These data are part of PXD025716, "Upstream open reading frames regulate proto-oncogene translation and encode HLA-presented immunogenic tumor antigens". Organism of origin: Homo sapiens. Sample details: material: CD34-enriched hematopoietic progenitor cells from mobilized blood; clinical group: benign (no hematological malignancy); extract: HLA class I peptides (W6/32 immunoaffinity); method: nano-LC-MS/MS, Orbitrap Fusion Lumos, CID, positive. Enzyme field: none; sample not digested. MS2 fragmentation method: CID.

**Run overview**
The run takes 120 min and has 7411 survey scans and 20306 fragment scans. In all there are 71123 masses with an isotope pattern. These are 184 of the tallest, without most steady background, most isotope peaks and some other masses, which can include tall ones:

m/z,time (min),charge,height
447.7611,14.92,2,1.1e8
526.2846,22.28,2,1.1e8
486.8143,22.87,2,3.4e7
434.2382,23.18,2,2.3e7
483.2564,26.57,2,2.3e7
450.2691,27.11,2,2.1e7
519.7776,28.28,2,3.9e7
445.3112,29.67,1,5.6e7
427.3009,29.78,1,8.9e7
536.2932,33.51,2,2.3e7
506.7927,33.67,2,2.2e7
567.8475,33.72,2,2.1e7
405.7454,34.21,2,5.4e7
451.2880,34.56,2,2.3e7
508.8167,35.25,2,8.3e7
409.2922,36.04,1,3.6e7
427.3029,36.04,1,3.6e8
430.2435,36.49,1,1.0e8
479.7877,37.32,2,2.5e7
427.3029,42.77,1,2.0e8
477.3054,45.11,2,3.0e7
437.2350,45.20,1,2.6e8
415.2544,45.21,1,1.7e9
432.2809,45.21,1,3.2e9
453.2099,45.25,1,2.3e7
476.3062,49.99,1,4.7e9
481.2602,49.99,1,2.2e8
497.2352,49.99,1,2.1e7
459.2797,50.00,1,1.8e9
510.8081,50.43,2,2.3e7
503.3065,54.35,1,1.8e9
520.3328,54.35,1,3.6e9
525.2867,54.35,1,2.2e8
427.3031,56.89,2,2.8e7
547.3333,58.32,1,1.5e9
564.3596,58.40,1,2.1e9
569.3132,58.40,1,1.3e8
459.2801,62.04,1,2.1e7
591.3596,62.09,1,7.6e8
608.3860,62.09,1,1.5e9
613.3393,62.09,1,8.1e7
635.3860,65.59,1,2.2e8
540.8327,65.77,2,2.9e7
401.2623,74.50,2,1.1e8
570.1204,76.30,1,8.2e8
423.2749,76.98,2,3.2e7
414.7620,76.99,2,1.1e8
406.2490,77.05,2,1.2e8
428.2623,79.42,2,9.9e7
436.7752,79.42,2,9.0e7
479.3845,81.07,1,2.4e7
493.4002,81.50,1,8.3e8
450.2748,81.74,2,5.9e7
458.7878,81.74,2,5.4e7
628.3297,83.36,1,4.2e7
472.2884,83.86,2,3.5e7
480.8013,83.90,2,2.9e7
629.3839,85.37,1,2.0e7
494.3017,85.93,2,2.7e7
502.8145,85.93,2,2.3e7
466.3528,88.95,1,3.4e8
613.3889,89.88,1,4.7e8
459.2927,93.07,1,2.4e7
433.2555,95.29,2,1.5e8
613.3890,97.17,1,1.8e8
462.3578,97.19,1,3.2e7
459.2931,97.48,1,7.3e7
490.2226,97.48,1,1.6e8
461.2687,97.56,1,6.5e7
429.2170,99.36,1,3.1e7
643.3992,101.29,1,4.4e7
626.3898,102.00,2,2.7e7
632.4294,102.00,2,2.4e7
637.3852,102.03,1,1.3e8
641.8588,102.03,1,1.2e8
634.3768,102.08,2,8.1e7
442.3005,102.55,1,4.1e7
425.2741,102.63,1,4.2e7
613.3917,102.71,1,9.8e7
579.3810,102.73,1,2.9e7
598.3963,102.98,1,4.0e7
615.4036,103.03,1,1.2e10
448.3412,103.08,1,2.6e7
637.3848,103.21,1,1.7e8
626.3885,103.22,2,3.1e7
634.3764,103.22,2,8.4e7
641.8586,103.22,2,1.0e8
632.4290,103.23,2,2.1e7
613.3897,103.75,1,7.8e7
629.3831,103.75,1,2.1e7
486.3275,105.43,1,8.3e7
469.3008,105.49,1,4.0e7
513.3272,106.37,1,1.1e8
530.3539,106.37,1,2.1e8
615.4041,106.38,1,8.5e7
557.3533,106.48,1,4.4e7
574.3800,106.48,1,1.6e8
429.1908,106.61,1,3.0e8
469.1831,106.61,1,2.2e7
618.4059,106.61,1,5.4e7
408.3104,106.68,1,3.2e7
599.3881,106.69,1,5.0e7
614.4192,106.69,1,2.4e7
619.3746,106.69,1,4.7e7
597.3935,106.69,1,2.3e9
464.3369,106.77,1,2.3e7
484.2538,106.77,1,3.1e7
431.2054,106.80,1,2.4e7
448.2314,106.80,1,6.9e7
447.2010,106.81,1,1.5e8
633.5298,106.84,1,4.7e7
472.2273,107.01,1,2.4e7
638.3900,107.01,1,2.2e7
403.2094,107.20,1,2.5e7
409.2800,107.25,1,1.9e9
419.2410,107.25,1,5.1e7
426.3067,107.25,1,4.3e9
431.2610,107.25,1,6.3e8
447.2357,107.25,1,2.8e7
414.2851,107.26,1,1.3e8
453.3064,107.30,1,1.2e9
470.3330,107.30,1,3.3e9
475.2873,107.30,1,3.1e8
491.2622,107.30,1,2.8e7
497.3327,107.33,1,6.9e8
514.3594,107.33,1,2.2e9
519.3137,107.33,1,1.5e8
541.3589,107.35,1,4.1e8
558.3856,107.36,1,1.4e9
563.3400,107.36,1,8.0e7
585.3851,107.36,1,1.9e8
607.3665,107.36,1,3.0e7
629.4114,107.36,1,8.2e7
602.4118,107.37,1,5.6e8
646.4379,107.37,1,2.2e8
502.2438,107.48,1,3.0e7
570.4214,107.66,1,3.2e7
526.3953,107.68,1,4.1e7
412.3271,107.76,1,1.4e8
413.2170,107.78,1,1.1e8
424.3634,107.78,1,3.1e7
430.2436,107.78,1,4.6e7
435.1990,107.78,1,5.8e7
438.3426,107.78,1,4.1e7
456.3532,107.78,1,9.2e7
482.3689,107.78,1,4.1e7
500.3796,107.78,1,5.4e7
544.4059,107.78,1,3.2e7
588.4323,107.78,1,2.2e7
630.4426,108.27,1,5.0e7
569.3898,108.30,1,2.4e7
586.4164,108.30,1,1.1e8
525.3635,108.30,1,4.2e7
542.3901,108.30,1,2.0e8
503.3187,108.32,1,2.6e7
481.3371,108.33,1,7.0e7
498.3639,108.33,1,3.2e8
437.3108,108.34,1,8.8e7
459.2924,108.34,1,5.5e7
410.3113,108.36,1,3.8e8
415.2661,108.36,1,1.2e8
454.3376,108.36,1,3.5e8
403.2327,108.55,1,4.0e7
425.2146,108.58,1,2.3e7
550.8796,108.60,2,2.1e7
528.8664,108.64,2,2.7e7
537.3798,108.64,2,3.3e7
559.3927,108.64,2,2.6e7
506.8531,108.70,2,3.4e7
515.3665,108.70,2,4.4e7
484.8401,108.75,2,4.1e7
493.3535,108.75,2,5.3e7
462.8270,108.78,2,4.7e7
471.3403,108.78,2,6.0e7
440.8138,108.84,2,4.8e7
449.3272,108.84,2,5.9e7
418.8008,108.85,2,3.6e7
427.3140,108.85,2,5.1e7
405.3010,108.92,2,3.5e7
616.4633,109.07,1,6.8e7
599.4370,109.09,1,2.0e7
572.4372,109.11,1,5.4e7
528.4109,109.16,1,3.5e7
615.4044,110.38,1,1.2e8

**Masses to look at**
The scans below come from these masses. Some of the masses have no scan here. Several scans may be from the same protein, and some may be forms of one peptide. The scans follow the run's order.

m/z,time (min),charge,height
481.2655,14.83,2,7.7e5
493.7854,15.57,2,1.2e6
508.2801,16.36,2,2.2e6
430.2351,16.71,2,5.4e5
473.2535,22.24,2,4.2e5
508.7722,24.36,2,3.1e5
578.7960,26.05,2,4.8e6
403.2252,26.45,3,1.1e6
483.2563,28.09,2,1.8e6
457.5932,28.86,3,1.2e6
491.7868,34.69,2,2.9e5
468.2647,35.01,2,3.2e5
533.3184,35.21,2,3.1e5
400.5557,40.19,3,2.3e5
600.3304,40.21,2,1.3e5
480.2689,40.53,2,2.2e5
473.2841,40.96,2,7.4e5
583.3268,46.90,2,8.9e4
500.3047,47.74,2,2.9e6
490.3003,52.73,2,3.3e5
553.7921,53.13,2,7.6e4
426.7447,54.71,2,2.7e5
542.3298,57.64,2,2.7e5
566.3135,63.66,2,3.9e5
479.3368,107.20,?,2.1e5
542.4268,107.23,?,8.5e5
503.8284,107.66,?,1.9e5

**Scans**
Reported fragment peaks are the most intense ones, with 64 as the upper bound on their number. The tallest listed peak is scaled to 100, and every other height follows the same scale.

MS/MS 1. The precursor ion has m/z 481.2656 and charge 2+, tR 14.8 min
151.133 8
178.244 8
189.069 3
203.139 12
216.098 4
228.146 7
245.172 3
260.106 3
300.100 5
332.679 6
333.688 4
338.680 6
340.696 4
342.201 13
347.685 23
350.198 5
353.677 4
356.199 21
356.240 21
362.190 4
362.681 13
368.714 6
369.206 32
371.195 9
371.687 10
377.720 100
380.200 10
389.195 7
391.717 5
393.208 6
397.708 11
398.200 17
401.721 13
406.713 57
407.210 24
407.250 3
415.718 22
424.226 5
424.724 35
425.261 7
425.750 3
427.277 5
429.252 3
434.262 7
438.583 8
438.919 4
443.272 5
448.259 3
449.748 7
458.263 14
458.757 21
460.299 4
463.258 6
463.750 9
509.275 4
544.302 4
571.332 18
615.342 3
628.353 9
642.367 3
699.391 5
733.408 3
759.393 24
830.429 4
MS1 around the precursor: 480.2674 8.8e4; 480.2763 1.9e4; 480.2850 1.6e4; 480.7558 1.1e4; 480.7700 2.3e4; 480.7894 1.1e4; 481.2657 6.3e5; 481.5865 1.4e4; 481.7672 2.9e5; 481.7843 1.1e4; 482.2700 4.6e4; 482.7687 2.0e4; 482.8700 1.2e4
Match: RAKSQGMAL
Est. probability: 0.99
Fragment ions: 203.139: y2, 228.146: b2, 260.106: internal-GMA, 356.240: b3, 371.195: b7-H2O^2, 371.687: b7-NH3^2, 380.200: b7^2, 406.713: b8-H2O^2, 407.210: b8-NH3^2, 415.718: b8^2, 425.261: b4-H2O, 443.272: b4, 571.332: b5, 628.353: b6, 759.393: b7, 830.429: b8

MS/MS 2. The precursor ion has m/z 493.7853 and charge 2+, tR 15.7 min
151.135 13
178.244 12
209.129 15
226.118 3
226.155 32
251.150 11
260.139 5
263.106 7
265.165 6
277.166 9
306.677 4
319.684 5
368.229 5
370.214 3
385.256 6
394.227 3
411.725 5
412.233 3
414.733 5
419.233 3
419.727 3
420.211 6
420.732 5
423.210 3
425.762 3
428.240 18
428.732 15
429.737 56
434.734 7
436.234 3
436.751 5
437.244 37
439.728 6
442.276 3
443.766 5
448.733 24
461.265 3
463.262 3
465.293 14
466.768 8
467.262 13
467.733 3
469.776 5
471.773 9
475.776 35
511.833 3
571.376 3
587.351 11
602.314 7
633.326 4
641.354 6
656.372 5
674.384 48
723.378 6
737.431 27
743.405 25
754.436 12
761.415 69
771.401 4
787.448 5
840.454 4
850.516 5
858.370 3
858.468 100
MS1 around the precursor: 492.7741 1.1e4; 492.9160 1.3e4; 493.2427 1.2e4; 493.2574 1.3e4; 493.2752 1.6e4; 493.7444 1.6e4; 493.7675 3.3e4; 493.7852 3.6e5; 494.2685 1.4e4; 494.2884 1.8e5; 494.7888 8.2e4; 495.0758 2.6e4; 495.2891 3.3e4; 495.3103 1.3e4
Match: KPSSTTPRL
Est. probability: 0.99
Fragment ions: 209.129: b2-NH3, 226.155: b2, 368.229: y3-NH3, 385.256: y3, 419.233: b8-H2O^2, 419.727: b8-NH3^2, 420.732: y8-H2O^2, 428.240: b8^2, 429.737: y8^2, 587.351: y5, 602.314: b6, 656.372: y6-H2O, 674.384: y6, 743.405: y7-H2O, 761.415: y7, 840.454: y8-H2O, 858.468: y8

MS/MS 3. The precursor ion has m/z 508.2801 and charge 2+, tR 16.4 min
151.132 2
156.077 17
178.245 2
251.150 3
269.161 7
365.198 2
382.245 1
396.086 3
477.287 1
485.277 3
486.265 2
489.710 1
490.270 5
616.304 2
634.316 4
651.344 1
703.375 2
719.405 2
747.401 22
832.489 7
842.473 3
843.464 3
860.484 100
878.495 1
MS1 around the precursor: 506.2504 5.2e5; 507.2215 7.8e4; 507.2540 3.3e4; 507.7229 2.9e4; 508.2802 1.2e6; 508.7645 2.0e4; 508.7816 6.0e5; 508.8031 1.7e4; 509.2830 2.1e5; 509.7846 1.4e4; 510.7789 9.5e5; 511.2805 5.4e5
Match: RTSTSTLLH
Est. probability: 0.90
Fragment ions: 156.077: y1, 251.150: y2-H2O, 269.161: y2, 365.198: b7-H2O^2, 382.245: y3, 616.304: b6-H2O, 634.316: b6, 719.405: a7, 747.401: b7, 832.489: a8, 842.473: b8-H2O, 843.464: b8-NH3, 860.484: b8

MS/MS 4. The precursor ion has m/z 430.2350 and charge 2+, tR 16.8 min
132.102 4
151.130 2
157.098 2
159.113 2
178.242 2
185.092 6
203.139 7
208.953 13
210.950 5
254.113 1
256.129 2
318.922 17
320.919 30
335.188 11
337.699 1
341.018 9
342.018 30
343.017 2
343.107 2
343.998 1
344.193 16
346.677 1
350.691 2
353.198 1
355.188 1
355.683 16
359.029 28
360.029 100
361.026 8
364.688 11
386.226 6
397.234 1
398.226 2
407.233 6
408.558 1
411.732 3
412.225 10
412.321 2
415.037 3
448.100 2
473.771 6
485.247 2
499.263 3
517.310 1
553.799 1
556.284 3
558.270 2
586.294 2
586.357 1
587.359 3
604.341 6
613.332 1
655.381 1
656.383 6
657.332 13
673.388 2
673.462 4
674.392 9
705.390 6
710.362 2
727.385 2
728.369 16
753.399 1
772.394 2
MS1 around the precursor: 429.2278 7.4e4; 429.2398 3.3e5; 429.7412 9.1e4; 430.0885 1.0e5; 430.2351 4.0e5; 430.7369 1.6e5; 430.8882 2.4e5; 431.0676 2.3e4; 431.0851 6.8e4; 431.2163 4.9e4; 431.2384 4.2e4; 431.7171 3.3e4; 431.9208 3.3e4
Match: GPTSRSAAL
Est. probability: 0.99
Fragment ions: 132.102: y1, 203.139: y2, 256.129: b3, 344.193: y7-H2O^2, 353.198: y7^2, 355.683: b8-H2O^2, 364.688: b8^2, 499.263: b5, 517.310: y5, 586.294: b6, 604.341: y6, 657.332: b7, 705.390: y7, 710.362: b8-H2O, 728.369: b8

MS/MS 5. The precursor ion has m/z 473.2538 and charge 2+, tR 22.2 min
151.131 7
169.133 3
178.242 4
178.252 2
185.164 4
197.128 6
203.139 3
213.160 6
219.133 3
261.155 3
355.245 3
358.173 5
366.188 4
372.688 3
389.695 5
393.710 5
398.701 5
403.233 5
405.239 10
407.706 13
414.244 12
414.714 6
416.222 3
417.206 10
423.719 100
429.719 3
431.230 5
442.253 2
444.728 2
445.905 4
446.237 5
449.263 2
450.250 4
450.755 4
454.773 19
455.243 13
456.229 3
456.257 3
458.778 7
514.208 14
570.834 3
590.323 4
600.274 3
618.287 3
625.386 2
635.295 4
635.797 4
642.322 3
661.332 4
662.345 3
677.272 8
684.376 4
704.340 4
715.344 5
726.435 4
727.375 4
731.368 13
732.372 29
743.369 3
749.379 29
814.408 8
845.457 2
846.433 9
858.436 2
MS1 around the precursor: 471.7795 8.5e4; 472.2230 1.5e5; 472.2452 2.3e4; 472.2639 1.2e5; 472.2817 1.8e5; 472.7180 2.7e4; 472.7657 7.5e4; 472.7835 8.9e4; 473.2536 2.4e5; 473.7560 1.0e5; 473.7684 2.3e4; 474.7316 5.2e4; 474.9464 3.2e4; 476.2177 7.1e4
Match: VPSSRDTAL
Est. probability: 0.99
Fragment ions: 169.133: a2, 197.128: b2, 203.139: y2, 366.188: y7-H2O^2, 398.701: b8-H2O^2, 407.706: b8^2, 414.714: y8-H2O^2, 423.719: y8^2, 642.322: b6, 662.345: y6, 731.368: y7-H2O, 743.369: b7, 749.379: y7, 814.408: b8, 846.433: y8

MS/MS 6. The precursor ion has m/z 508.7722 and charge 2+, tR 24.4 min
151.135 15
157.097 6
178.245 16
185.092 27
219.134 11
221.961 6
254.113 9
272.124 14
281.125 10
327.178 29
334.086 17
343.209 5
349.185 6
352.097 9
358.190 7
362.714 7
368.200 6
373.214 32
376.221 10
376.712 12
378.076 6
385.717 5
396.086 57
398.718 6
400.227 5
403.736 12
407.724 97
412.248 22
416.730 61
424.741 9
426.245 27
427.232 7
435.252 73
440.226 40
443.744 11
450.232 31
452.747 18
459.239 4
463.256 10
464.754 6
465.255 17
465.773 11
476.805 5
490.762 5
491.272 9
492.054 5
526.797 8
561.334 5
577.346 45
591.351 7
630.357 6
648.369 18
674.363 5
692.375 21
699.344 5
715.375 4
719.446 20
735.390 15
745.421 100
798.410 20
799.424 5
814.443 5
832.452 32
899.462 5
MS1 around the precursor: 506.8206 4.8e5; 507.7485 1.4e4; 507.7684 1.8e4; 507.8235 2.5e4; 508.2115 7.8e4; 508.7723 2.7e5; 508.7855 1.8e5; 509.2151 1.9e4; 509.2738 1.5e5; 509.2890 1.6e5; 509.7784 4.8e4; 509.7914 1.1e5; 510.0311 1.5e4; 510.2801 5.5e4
Match: SPSPSSRVTV
Est. probability: 0.99
Fragment ions: 157.097: a2, 185.092: b2, 219.134: y2, 254.113: b3-H2O, 272.124: b3, 343.209: internal-SRV, 373.214: y7^2, 407.724: y8-H2O^2, 416.730: y8^2, 450.232: b9^2, 465.255: y9^2, 561.334: y5, 630.357: y6-H2O, 648.369: y6, 699.344: b7, 745.421: y7, 798.410: b8, 814.443: y8-H2O, 832.452: y8, 899.462: b9

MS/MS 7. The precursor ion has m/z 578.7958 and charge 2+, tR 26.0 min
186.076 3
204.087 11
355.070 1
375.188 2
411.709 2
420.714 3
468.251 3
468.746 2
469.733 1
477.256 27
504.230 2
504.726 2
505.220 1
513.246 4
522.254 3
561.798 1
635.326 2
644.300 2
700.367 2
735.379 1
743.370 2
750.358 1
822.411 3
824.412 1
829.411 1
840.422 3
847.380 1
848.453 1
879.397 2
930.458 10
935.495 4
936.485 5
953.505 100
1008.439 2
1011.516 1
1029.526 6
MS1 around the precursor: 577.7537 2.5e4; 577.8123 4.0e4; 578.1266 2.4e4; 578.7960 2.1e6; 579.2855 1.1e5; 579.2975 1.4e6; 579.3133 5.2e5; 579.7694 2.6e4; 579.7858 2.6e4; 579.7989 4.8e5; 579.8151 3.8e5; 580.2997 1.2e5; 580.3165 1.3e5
Match: LPDQEQLNSL
Est. probability: 0.60
Fragment ions: 824.412: b7
Further peaks fit a co-eluting peptide: KVTEGSFVYK [z=2] - 700.367: y6, 829.411: y7, 848.453: b8, 930.458: y8, 1011.516: b9, 1029.526: y9

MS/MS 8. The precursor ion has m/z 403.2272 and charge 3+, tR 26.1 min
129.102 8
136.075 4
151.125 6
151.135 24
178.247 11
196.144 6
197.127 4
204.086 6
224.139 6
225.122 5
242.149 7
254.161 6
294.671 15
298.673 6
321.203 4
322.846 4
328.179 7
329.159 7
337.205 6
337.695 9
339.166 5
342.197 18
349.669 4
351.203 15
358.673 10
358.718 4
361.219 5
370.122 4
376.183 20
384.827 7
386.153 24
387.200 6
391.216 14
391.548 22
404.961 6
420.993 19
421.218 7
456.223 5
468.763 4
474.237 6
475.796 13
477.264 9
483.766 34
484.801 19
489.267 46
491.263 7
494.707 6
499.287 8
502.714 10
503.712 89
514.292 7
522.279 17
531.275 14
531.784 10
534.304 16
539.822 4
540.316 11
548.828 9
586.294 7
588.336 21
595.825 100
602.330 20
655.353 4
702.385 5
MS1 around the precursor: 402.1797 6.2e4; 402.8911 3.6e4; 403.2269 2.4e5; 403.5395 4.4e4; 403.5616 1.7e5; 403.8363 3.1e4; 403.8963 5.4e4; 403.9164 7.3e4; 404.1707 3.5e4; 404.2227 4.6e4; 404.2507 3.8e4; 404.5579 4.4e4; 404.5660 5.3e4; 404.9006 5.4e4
Match: QLYSKVINDK
Est. probability: 0.99
Fragment ions: 129.102: y1-H2O, 136.075: imm Y, 224.139: b2-H2O, 225.122: b2-NH3, 242.149: b2, 294.671: y5^2, 322.846: y8^3, 351.203: b6-H2O^2, 358.718: y6^2, 376.183: y3, 387.200: b3-H2O, 474.237: b4-H2O, 483.766: y8^2, 489.267: y4, 522.279: b9-H2O^2, 588.336: y5, 602.330: b5-H2O, 702.385: b6-NH3

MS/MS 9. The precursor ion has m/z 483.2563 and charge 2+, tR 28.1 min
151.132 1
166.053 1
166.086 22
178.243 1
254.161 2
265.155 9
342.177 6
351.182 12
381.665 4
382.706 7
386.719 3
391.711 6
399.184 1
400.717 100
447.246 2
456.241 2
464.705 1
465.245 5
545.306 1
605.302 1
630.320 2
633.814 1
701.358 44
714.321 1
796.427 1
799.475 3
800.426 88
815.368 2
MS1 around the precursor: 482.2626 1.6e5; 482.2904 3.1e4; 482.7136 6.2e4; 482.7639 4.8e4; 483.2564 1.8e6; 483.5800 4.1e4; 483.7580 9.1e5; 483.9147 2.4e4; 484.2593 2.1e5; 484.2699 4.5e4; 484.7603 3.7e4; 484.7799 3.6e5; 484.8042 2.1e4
Match: RPSTSTAVF
Est. probability: 0.99
Fragment ions: 166.086: y1, 254.161: b2, 265.155: y2, 342.177: b7-H2O^2, 351.182: b7^2, 391.711: b8-H2O^2, 400.717: b8^2, 630.320: b6, 701.358: b7, 800.426: b8

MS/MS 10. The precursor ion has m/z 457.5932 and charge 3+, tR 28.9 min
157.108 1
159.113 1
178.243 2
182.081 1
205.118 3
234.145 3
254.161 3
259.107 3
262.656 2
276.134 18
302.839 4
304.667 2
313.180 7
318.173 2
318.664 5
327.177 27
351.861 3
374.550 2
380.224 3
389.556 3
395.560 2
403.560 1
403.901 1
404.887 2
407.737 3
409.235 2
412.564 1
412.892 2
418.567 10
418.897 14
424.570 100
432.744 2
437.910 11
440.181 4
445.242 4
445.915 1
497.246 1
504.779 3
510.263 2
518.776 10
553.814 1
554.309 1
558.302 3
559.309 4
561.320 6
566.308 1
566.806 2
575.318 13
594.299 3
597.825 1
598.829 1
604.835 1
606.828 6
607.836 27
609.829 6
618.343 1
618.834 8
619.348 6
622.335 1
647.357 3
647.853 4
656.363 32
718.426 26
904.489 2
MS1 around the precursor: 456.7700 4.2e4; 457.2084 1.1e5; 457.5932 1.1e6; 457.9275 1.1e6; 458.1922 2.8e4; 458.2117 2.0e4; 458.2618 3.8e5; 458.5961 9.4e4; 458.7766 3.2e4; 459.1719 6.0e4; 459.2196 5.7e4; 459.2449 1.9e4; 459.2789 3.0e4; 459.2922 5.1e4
Match: RPGRGEPRFISV
Est. probability: 0.95
Alternative assignments: RPGRGEPRYIAV (0.05)
More than one sequence is compatible with the scan.
Fragment ions (first sequence): 205.118: y2, 234.145: b4^2, 254.161: b2, 262.656: b5^2, 318.173: b6-H2O^2, 318.664: b6-NH3^2, 327.177: b6^2, 445.242: b8-NH3^2, 497.246: internal-PGRGE, 518.776: b9-NH3^2, 559.309: y10^2, 575.318: b10-NH3^2, 594.299: internal-PGRGEP, 598.829: y11-H2O^2, 607.836: y11^2, 618.343: b11-H2O^2, 618.834: b11-NH3^2, 718.426: y6, 904.489: y8

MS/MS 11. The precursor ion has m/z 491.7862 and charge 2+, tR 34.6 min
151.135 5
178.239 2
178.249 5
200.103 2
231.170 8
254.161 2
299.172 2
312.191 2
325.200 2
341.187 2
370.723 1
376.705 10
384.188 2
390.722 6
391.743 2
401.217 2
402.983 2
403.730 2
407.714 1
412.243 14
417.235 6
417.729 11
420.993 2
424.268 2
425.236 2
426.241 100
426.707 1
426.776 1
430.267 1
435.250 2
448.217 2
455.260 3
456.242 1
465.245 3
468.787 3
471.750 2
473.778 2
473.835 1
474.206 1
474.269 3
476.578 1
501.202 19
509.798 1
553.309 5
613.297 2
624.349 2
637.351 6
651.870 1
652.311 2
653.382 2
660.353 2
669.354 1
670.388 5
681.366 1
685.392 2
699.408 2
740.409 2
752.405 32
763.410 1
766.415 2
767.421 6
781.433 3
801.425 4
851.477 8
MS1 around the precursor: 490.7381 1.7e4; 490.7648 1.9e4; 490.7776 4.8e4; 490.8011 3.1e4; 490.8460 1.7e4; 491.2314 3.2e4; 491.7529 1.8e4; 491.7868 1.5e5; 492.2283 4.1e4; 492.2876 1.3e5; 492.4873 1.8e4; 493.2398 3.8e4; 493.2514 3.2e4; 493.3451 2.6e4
Match: APRVEAQVL
Est. probability: 0.99
Fragment ions: 200.103: internal-AQ, 231.170: y2, 254.161: internal-PR, 299.172: internal-AQV, 325.200: b3, 376.705: b7^2, 417.235: b8-H2O^2, 417.729: b8-NH3^2, 424.268: b4, 426.241: b8^2, 430.267: y4, 553.309: b5, 624.349: b6, 681.366: internal-PRVEAQ, 752.405: b7, 851.477: b8

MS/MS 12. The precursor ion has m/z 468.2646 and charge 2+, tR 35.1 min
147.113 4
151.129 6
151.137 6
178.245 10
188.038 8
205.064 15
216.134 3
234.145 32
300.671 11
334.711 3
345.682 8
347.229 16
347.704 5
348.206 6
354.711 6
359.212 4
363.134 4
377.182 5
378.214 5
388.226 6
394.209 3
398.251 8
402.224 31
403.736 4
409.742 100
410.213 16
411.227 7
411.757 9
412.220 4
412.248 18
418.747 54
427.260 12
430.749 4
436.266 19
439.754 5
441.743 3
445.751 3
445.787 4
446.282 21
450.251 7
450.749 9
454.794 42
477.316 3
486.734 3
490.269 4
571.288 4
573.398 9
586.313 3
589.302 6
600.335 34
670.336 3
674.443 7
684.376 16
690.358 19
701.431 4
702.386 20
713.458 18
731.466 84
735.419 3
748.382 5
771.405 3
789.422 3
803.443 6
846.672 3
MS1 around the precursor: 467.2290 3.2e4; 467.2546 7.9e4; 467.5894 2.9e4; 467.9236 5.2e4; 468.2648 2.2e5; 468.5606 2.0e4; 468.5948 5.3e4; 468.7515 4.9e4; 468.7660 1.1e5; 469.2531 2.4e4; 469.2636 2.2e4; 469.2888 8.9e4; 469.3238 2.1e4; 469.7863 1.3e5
Match: GM(ox)GTLLISK
Est. probability: 0.65
Alternative assignments: GM(ox)GTLLLSK (0.35)
The sequence fits with Ile and with Leu.
Fragment ions (first sequence): 147.113: y1, 205.064: b2, 216.134: y2-H2O, 234.145: y2, 347.229: y3, 363.134: b4, 412.220: b5-CH4SO, 430.749: y8-H2O^2, 436.266: parent-CH4SO^2, 439.754: y8^2, 571.288: b6-H2O, 573.398: y5, 589.302: b6, 674.443: y6, 684.376: b7-H2O, 702.386: b7, 713.458: y7-H2O, 731.466: y7, 771.405: b8-H2O, 789.422: b8

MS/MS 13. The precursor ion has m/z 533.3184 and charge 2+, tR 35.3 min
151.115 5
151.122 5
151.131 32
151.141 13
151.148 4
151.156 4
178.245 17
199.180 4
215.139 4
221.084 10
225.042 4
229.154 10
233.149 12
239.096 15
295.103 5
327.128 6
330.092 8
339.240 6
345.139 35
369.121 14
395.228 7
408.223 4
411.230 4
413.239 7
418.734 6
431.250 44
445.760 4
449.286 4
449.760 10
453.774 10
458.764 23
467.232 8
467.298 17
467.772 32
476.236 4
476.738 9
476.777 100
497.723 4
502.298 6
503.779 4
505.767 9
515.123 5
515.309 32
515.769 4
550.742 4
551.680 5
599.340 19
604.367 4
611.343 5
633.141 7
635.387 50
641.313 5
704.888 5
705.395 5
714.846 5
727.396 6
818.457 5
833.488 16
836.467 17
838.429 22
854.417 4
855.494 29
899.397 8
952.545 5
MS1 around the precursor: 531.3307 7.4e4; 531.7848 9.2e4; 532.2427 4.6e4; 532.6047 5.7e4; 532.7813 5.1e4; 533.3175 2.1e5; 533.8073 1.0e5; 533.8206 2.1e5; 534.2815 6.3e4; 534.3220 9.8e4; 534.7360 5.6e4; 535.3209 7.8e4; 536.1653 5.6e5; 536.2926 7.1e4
Match: LPKQPAPTTI
Est. probability: 0.99
Fragment ions: 215.139: y2-H2O, 233.149: y2, 339.240: b3, 413.239: y4-H2O, 431.250: y4, 449.286: b4-H2O, 458.764: b9-H2O^2, 467.298: b4, 467.772: b9^2, 476.777: y9^2, 599.340: y6, 635.387: b6, 727.396: y7, 833.488: b8, 855.494: y8, 952.545: y9

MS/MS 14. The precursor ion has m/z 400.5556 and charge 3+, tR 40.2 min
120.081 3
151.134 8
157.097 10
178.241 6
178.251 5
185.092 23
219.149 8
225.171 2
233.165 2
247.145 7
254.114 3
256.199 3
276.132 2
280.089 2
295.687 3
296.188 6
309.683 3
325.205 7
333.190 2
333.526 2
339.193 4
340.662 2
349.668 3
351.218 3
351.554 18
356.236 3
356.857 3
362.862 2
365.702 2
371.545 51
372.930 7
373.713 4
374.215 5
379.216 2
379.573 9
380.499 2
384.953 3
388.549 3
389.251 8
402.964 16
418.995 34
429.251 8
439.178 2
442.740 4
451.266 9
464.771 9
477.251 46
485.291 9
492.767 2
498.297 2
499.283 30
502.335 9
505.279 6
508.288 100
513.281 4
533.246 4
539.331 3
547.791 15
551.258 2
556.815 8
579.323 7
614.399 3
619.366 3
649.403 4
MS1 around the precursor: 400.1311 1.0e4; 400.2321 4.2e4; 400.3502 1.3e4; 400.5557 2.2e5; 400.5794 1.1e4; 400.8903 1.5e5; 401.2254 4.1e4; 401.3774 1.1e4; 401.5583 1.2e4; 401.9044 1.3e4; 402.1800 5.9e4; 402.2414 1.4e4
Match: SPSAAHFITRL
Est. probability: 0.99
Fragment ions: 120.081: imm F, 157.097: a2, 185.092: b2, 254.114: b3-H2O, 276.132: b6^2, 325.205: y5^2, 339.193: y9^3, 340.662: b7-H2O^2, 349.668: b7^2, 371.545: y10^3, 389.251: y3, 429.251: y7^2, 464.771: y8^2, 499.283: y9-H2O^2, 502.335: y4, 508.288: y9^2, 533.246: b6-H2O, 551.258: b6, 556.815: y10^2, 649.403: y5

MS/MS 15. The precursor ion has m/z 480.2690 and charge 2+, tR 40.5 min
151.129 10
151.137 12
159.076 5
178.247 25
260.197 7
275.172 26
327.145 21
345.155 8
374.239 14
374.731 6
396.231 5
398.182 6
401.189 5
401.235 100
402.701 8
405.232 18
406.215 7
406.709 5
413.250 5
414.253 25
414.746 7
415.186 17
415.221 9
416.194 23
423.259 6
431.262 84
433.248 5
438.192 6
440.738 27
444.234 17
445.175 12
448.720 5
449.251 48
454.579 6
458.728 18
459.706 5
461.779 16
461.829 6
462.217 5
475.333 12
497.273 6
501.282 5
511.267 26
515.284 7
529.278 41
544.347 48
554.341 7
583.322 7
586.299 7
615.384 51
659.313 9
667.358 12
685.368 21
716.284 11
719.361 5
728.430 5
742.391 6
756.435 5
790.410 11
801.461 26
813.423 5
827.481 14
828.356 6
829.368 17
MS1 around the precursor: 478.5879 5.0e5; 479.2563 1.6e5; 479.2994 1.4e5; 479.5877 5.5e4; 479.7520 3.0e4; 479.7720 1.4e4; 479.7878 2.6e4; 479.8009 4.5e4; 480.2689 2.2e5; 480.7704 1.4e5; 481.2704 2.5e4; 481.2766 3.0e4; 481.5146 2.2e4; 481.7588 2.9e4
Match: GTWALGVGAK
Est. probability: 0.99
Fragment ions: 159.076: b2, 275.172: y3, 327.145: b3-H2O, 345.155: b3, 374.239: y4, 398.182: b4-H2O, 401.235: y8^2, 416.194: b4, 431.262: y5, 501.282: a5, 511.267: b5-H2O, 529.278: b5, 544.347: y6, 586.299: b6, 615.384: y7, 667.358: b7-H2O, 685.368: b7, 742.391: b8, 801.461: y8, 813.423: b9

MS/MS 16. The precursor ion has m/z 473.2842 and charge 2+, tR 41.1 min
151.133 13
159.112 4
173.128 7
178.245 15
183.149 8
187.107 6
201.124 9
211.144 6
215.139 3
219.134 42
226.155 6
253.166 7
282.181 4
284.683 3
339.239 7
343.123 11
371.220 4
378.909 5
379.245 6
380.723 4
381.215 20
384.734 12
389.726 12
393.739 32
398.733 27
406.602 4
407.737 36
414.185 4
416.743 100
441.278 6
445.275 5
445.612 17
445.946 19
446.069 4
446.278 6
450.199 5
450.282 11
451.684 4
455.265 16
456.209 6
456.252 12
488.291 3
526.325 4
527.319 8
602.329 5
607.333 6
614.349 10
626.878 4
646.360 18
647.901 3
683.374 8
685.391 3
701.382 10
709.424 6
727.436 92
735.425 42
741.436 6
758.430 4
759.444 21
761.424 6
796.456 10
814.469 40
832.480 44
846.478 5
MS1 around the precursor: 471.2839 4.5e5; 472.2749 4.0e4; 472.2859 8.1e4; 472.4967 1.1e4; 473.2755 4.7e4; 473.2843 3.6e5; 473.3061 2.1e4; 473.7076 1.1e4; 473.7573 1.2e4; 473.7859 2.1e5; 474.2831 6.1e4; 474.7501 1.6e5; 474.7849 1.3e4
Match: PLKSTSLSL
Est. probability: 0.85
Alternative assignments: LPKSTSLSL (0.15)
The peaks leave doubt about the order of one residue pair.
Fragment ions (first sequence): 183.149: a2, 201.124: y2-H2O, 211.144: b2, 219.134: y2, 339.239: b3, 398.733: b8-H2O^2, 407.737: b8^2, 527.319: b5, 607.333: y6, 614.349: b6, 709.424: b7-H2O, 727.436: b7, 735.425: y7, 796.456: b8-H2O, 814.469: b8

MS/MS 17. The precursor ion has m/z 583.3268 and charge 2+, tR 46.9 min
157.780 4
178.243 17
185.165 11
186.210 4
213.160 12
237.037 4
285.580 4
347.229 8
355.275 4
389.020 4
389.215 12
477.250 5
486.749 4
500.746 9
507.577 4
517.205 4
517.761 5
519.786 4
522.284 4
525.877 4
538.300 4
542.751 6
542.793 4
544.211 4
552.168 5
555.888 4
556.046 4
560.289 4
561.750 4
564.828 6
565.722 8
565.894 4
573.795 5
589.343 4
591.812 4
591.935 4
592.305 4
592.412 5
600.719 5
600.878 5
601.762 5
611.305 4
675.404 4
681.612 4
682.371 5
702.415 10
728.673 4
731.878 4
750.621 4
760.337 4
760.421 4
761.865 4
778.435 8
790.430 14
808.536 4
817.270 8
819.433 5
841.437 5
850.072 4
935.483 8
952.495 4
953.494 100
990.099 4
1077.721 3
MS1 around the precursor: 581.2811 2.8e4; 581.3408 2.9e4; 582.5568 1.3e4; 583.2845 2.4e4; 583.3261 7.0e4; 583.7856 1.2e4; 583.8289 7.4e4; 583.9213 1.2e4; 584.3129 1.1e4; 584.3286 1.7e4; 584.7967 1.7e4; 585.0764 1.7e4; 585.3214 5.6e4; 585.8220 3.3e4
Match: IVYDTGGLSIK
Est. probability: 0.99
Fragment ions: 185.165: a2, 213.160: b2, 347.229: y3, 477.250: y9^2, 675.404: y7, 790.430: y8, 819.433: b8, 935.483: y9-H2O, 953.494: y9

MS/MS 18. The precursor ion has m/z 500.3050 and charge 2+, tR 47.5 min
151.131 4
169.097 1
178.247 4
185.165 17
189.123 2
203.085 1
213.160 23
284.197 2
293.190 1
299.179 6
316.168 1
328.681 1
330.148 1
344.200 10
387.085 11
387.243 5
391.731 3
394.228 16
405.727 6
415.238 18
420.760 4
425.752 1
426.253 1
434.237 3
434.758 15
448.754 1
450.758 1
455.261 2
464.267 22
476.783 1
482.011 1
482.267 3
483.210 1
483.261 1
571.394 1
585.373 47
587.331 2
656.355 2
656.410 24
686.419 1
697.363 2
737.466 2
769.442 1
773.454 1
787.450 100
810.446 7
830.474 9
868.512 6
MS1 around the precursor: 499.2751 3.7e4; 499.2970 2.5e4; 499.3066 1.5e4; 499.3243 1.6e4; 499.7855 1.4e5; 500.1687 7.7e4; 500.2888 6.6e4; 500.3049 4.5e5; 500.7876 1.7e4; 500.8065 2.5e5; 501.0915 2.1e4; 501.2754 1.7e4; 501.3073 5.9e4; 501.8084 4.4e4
Match: LVMAPRTVL
Est. probability: 0.99
Fragment ions: 169.097: internal-AP, 185.165: a2, 203.085: internal-MA, 213.160: b2, 293.190: y5^2, 344.200: b3, 387.243: a4, 394.228: y7^2, 415.238: b4, 425.752: b8-H2O^2, 426.253: b8-H2O^2 isotope, 434.758: b8^2, 585.373: y5, 656.410: y6, 769.442: b7, 787.450: y7, 868.512: b8

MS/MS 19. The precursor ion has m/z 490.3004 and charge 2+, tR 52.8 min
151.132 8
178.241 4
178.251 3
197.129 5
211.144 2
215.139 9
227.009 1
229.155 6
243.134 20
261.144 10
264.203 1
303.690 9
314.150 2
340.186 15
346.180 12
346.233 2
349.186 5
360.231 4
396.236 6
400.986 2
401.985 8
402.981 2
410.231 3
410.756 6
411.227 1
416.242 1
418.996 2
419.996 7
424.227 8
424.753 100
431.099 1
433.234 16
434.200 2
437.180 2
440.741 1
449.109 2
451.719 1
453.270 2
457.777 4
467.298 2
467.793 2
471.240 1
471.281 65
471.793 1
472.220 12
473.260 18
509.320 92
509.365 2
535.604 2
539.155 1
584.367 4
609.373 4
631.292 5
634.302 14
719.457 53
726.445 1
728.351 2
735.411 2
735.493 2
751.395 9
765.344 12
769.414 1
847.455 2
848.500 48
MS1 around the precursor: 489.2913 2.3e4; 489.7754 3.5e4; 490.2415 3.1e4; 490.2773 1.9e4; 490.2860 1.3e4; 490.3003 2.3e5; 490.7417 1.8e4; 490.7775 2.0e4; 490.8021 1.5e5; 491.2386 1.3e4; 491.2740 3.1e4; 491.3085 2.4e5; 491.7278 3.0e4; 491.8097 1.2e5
Match: RPAAIPIEI
Est. probability: 0.99
Fragment ions: 211.144: internal-IP, 243.134: y2-H2O, 261.144: y2, 303.690: b6^2, 340.186: internal-PIE, 360.231: b7^2, 396.236: b4, 416.242: b8-NH3^2, 424.753: b8^2, 453.270: y4-H2O, 471.281: y4, 509.320: b5, 584.367: y5, 719.457: b7, 726.445: y7, 848.500: b8

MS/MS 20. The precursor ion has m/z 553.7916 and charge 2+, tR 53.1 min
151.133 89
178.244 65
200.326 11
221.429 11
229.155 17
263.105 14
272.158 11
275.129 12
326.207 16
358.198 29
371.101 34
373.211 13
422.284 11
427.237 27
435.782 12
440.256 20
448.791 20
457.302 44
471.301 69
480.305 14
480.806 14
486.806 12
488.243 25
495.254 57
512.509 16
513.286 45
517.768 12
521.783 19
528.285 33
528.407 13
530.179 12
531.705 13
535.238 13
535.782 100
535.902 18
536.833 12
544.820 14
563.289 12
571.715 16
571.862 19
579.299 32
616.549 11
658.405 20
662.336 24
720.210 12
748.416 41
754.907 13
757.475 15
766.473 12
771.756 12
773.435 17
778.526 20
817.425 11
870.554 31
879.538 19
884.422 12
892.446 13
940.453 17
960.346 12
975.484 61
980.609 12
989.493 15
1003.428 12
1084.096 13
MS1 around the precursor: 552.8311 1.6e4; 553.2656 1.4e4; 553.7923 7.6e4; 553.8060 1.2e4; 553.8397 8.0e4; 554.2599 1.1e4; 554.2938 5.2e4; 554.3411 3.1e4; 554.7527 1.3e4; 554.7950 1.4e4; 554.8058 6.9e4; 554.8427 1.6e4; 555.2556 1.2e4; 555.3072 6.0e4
Match: VPMVTTSTGTL
Est. probability: 0.90
Fragment ions: 272.158: y3-H2O, 373.211: y4-H2O, 427.237: b4, 528.285: b5, 579.299: y6, 662.336: y7-H2O, 892.446: y9-H2O, 975.484: b10, 989.493: y10-H2O

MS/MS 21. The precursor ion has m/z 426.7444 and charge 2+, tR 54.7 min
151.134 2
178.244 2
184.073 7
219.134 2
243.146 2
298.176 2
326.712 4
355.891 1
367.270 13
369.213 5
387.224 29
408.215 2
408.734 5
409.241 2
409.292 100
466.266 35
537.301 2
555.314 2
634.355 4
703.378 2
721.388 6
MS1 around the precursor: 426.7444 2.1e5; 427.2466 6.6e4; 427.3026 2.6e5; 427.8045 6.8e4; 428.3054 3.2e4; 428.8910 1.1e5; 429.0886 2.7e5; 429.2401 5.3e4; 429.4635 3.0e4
Match: SPLPAPASL
Est. probability: 0.75
Alternative assignments: LSPAPPASL (0.10)
More than one sequence is compatible with the scan.
Fragment ions (first sequence): 219.134: y2, 298.176: b3, 369.213: y4-H2O, 387.224: y4, 466.266: b5, 537.301: y6-H2O, 555.314: y6, 634.355: b7, 703.378: b8-H2O, 721.388: b8

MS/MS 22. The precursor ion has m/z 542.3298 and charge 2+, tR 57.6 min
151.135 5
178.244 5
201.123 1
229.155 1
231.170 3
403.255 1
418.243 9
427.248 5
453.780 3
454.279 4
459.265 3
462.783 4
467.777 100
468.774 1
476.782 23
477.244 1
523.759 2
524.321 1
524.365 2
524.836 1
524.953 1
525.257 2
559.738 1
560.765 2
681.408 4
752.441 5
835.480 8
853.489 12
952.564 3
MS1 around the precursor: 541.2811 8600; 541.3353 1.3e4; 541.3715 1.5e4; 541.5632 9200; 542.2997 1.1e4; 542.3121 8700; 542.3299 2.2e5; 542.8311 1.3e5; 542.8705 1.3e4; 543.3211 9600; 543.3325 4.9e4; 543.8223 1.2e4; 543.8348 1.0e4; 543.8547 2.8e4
Match: RPSLNIATVL
Est. probability: 0.99
Fragment ions: 201.123: internal-SL, 231.170: y2, 403.255: y4, 418.243: b8-H2O^2, 427.248: b8^2, 454.279: b4, 467.777: b9-H2O^2, 476.782: b9^2, 681.408: b6, 752.441: b7, 835.480: b8-H2O, 853.489: b8, 952.564: b9

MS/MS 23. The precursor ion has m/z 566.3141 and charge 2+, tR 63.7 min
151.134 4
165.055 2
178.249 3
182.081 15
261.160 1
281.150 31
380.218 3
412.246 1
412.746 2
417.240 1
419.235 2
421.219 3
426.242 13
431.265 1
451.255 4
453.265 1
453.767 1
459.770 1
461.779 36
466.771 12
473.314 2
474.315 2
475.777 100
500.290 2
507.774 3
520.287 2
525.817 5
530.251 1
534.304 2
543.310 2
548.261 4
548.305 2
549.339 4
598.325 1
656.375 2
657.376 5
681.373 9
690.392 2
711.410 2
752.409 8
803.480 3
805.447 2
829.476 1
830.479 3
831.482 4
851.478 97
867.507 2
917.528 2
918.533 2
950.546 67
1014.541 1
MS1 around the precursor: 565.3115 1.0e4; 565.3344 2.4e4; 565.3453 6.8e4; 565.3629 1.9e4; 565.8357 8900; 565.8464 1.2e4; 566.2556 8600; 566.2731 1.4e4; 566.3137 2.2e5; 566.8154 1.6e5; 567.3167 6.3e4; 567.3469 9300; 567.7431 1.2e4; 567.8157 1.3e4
Match: TYRLFAVVY
Est. probability: 0.99
Fragment ions: 182.081: y1, 261.160: internal-LF, 281.150: y2, 380.218: y3, 417.240: b7-H2O^2, 421.219: b3, 426.242: b7^2, 431.265: internal-LFAV, 451.255: y4, 466.771: b8-H2O^2, 475.777: b8^2, 534.304: b4, 598.325: y5, 681.373: b5, 711.410: y6, 752.409: b6, 851.478: b7, 867.507: y7, 950.546: b8

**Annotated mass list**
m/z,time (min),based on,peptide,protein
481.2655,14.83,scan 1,RAKSQGMAL,COPB1
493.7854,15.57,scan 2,KPSSTTPRL,MAP4
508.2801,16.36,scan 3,RTSTSTLLH,UBAP2L
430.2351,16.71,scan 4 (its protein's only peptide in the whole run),GPTSRSAAL,MRPL34 (rests on one peptide)
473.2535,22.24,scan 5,VPSSRDTAL,ANKHD1 (or a close relative)
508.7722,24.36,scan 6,SPSPSSRVTV,LMNB1 (or a close relative)
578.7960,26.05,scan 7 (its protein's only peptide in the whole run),LPDQEQLNSL (uncertain),"DIAPH3, if the peptide is right (rests on one peptide)"
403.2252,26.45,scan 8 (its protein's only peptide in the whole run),QLYSKVINDK,PSMD1 (rests on one peptide)
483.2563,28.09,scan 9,RPSTSTAVF,TPR
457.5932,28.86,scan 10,RPGRGEPRFISV,HLA-B (or a close relative)
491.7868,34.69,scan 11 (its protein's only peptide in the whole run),APRVEAQVL,RALGAPA1 (rests on one peptide)
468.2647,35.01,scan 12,GM(ox)GTLLISK (I or L uncertain),TUBB (or a close relative)
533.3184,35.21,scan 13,LPKQPAPTTI,MAP4
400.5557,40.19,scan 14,SPSAAHFITRL,NPEPL1
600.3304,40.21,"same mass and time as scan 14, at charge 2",SPSAAHFITRL,NPEPL1
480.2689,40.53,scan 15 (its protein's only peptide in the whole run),GTWALGVGAK,TMEM177 (rests on one peptide)
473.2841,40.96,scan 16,PLKSTSLSL,RB1
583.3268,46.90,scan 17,IVYDTGGLSIK,NPEPL1
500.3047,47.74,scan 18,LVMAPRTVL,HLA-B
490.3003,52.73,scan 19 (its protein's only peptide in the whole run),RPAAIPIEI,STK38L (rests on one peptide)
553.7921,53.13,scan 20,VPMVTTSTGTL,TPR
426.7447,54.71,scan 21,SPLPAPASL (uncertain),-
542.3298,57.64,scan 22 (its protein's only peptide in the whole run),RPSLNIATVL,UBE2T (rests on one peptide)
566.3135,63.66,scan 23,TYRLFAVVY,USP10
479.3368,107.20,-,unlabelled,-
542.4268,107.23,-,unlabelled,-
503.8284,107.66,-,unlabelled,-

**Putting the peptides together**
- Scans 2 and 13: 2 peptides of Microtubule-associated protein 4 (MAP4, P27816). These scans cover residues 724-733 and 912-920 of its 1152 residues.
- Scans 9 and 20: 2 peptides of Nucleoprotein TPR (TPR, P12270). These scans cover residues 1808-1816 and 2241-2251 of its 2363 residues.
- Scans 10 and 18: 2 peptides of HLA class I histocompatibility antigen, B alpha chain (HLA-B, P01889). These scans cover residues 2-10 and 38-49 of its 362 residues. 1 of the peptides could also come from a close relative.
- Scans 14 and 17: 2 peptides of Probable aminopeptidase NPEPL1 (NPEPL1, Q8NDH3). These scans cover residues 88-98 and 262-272 of its 523 residues.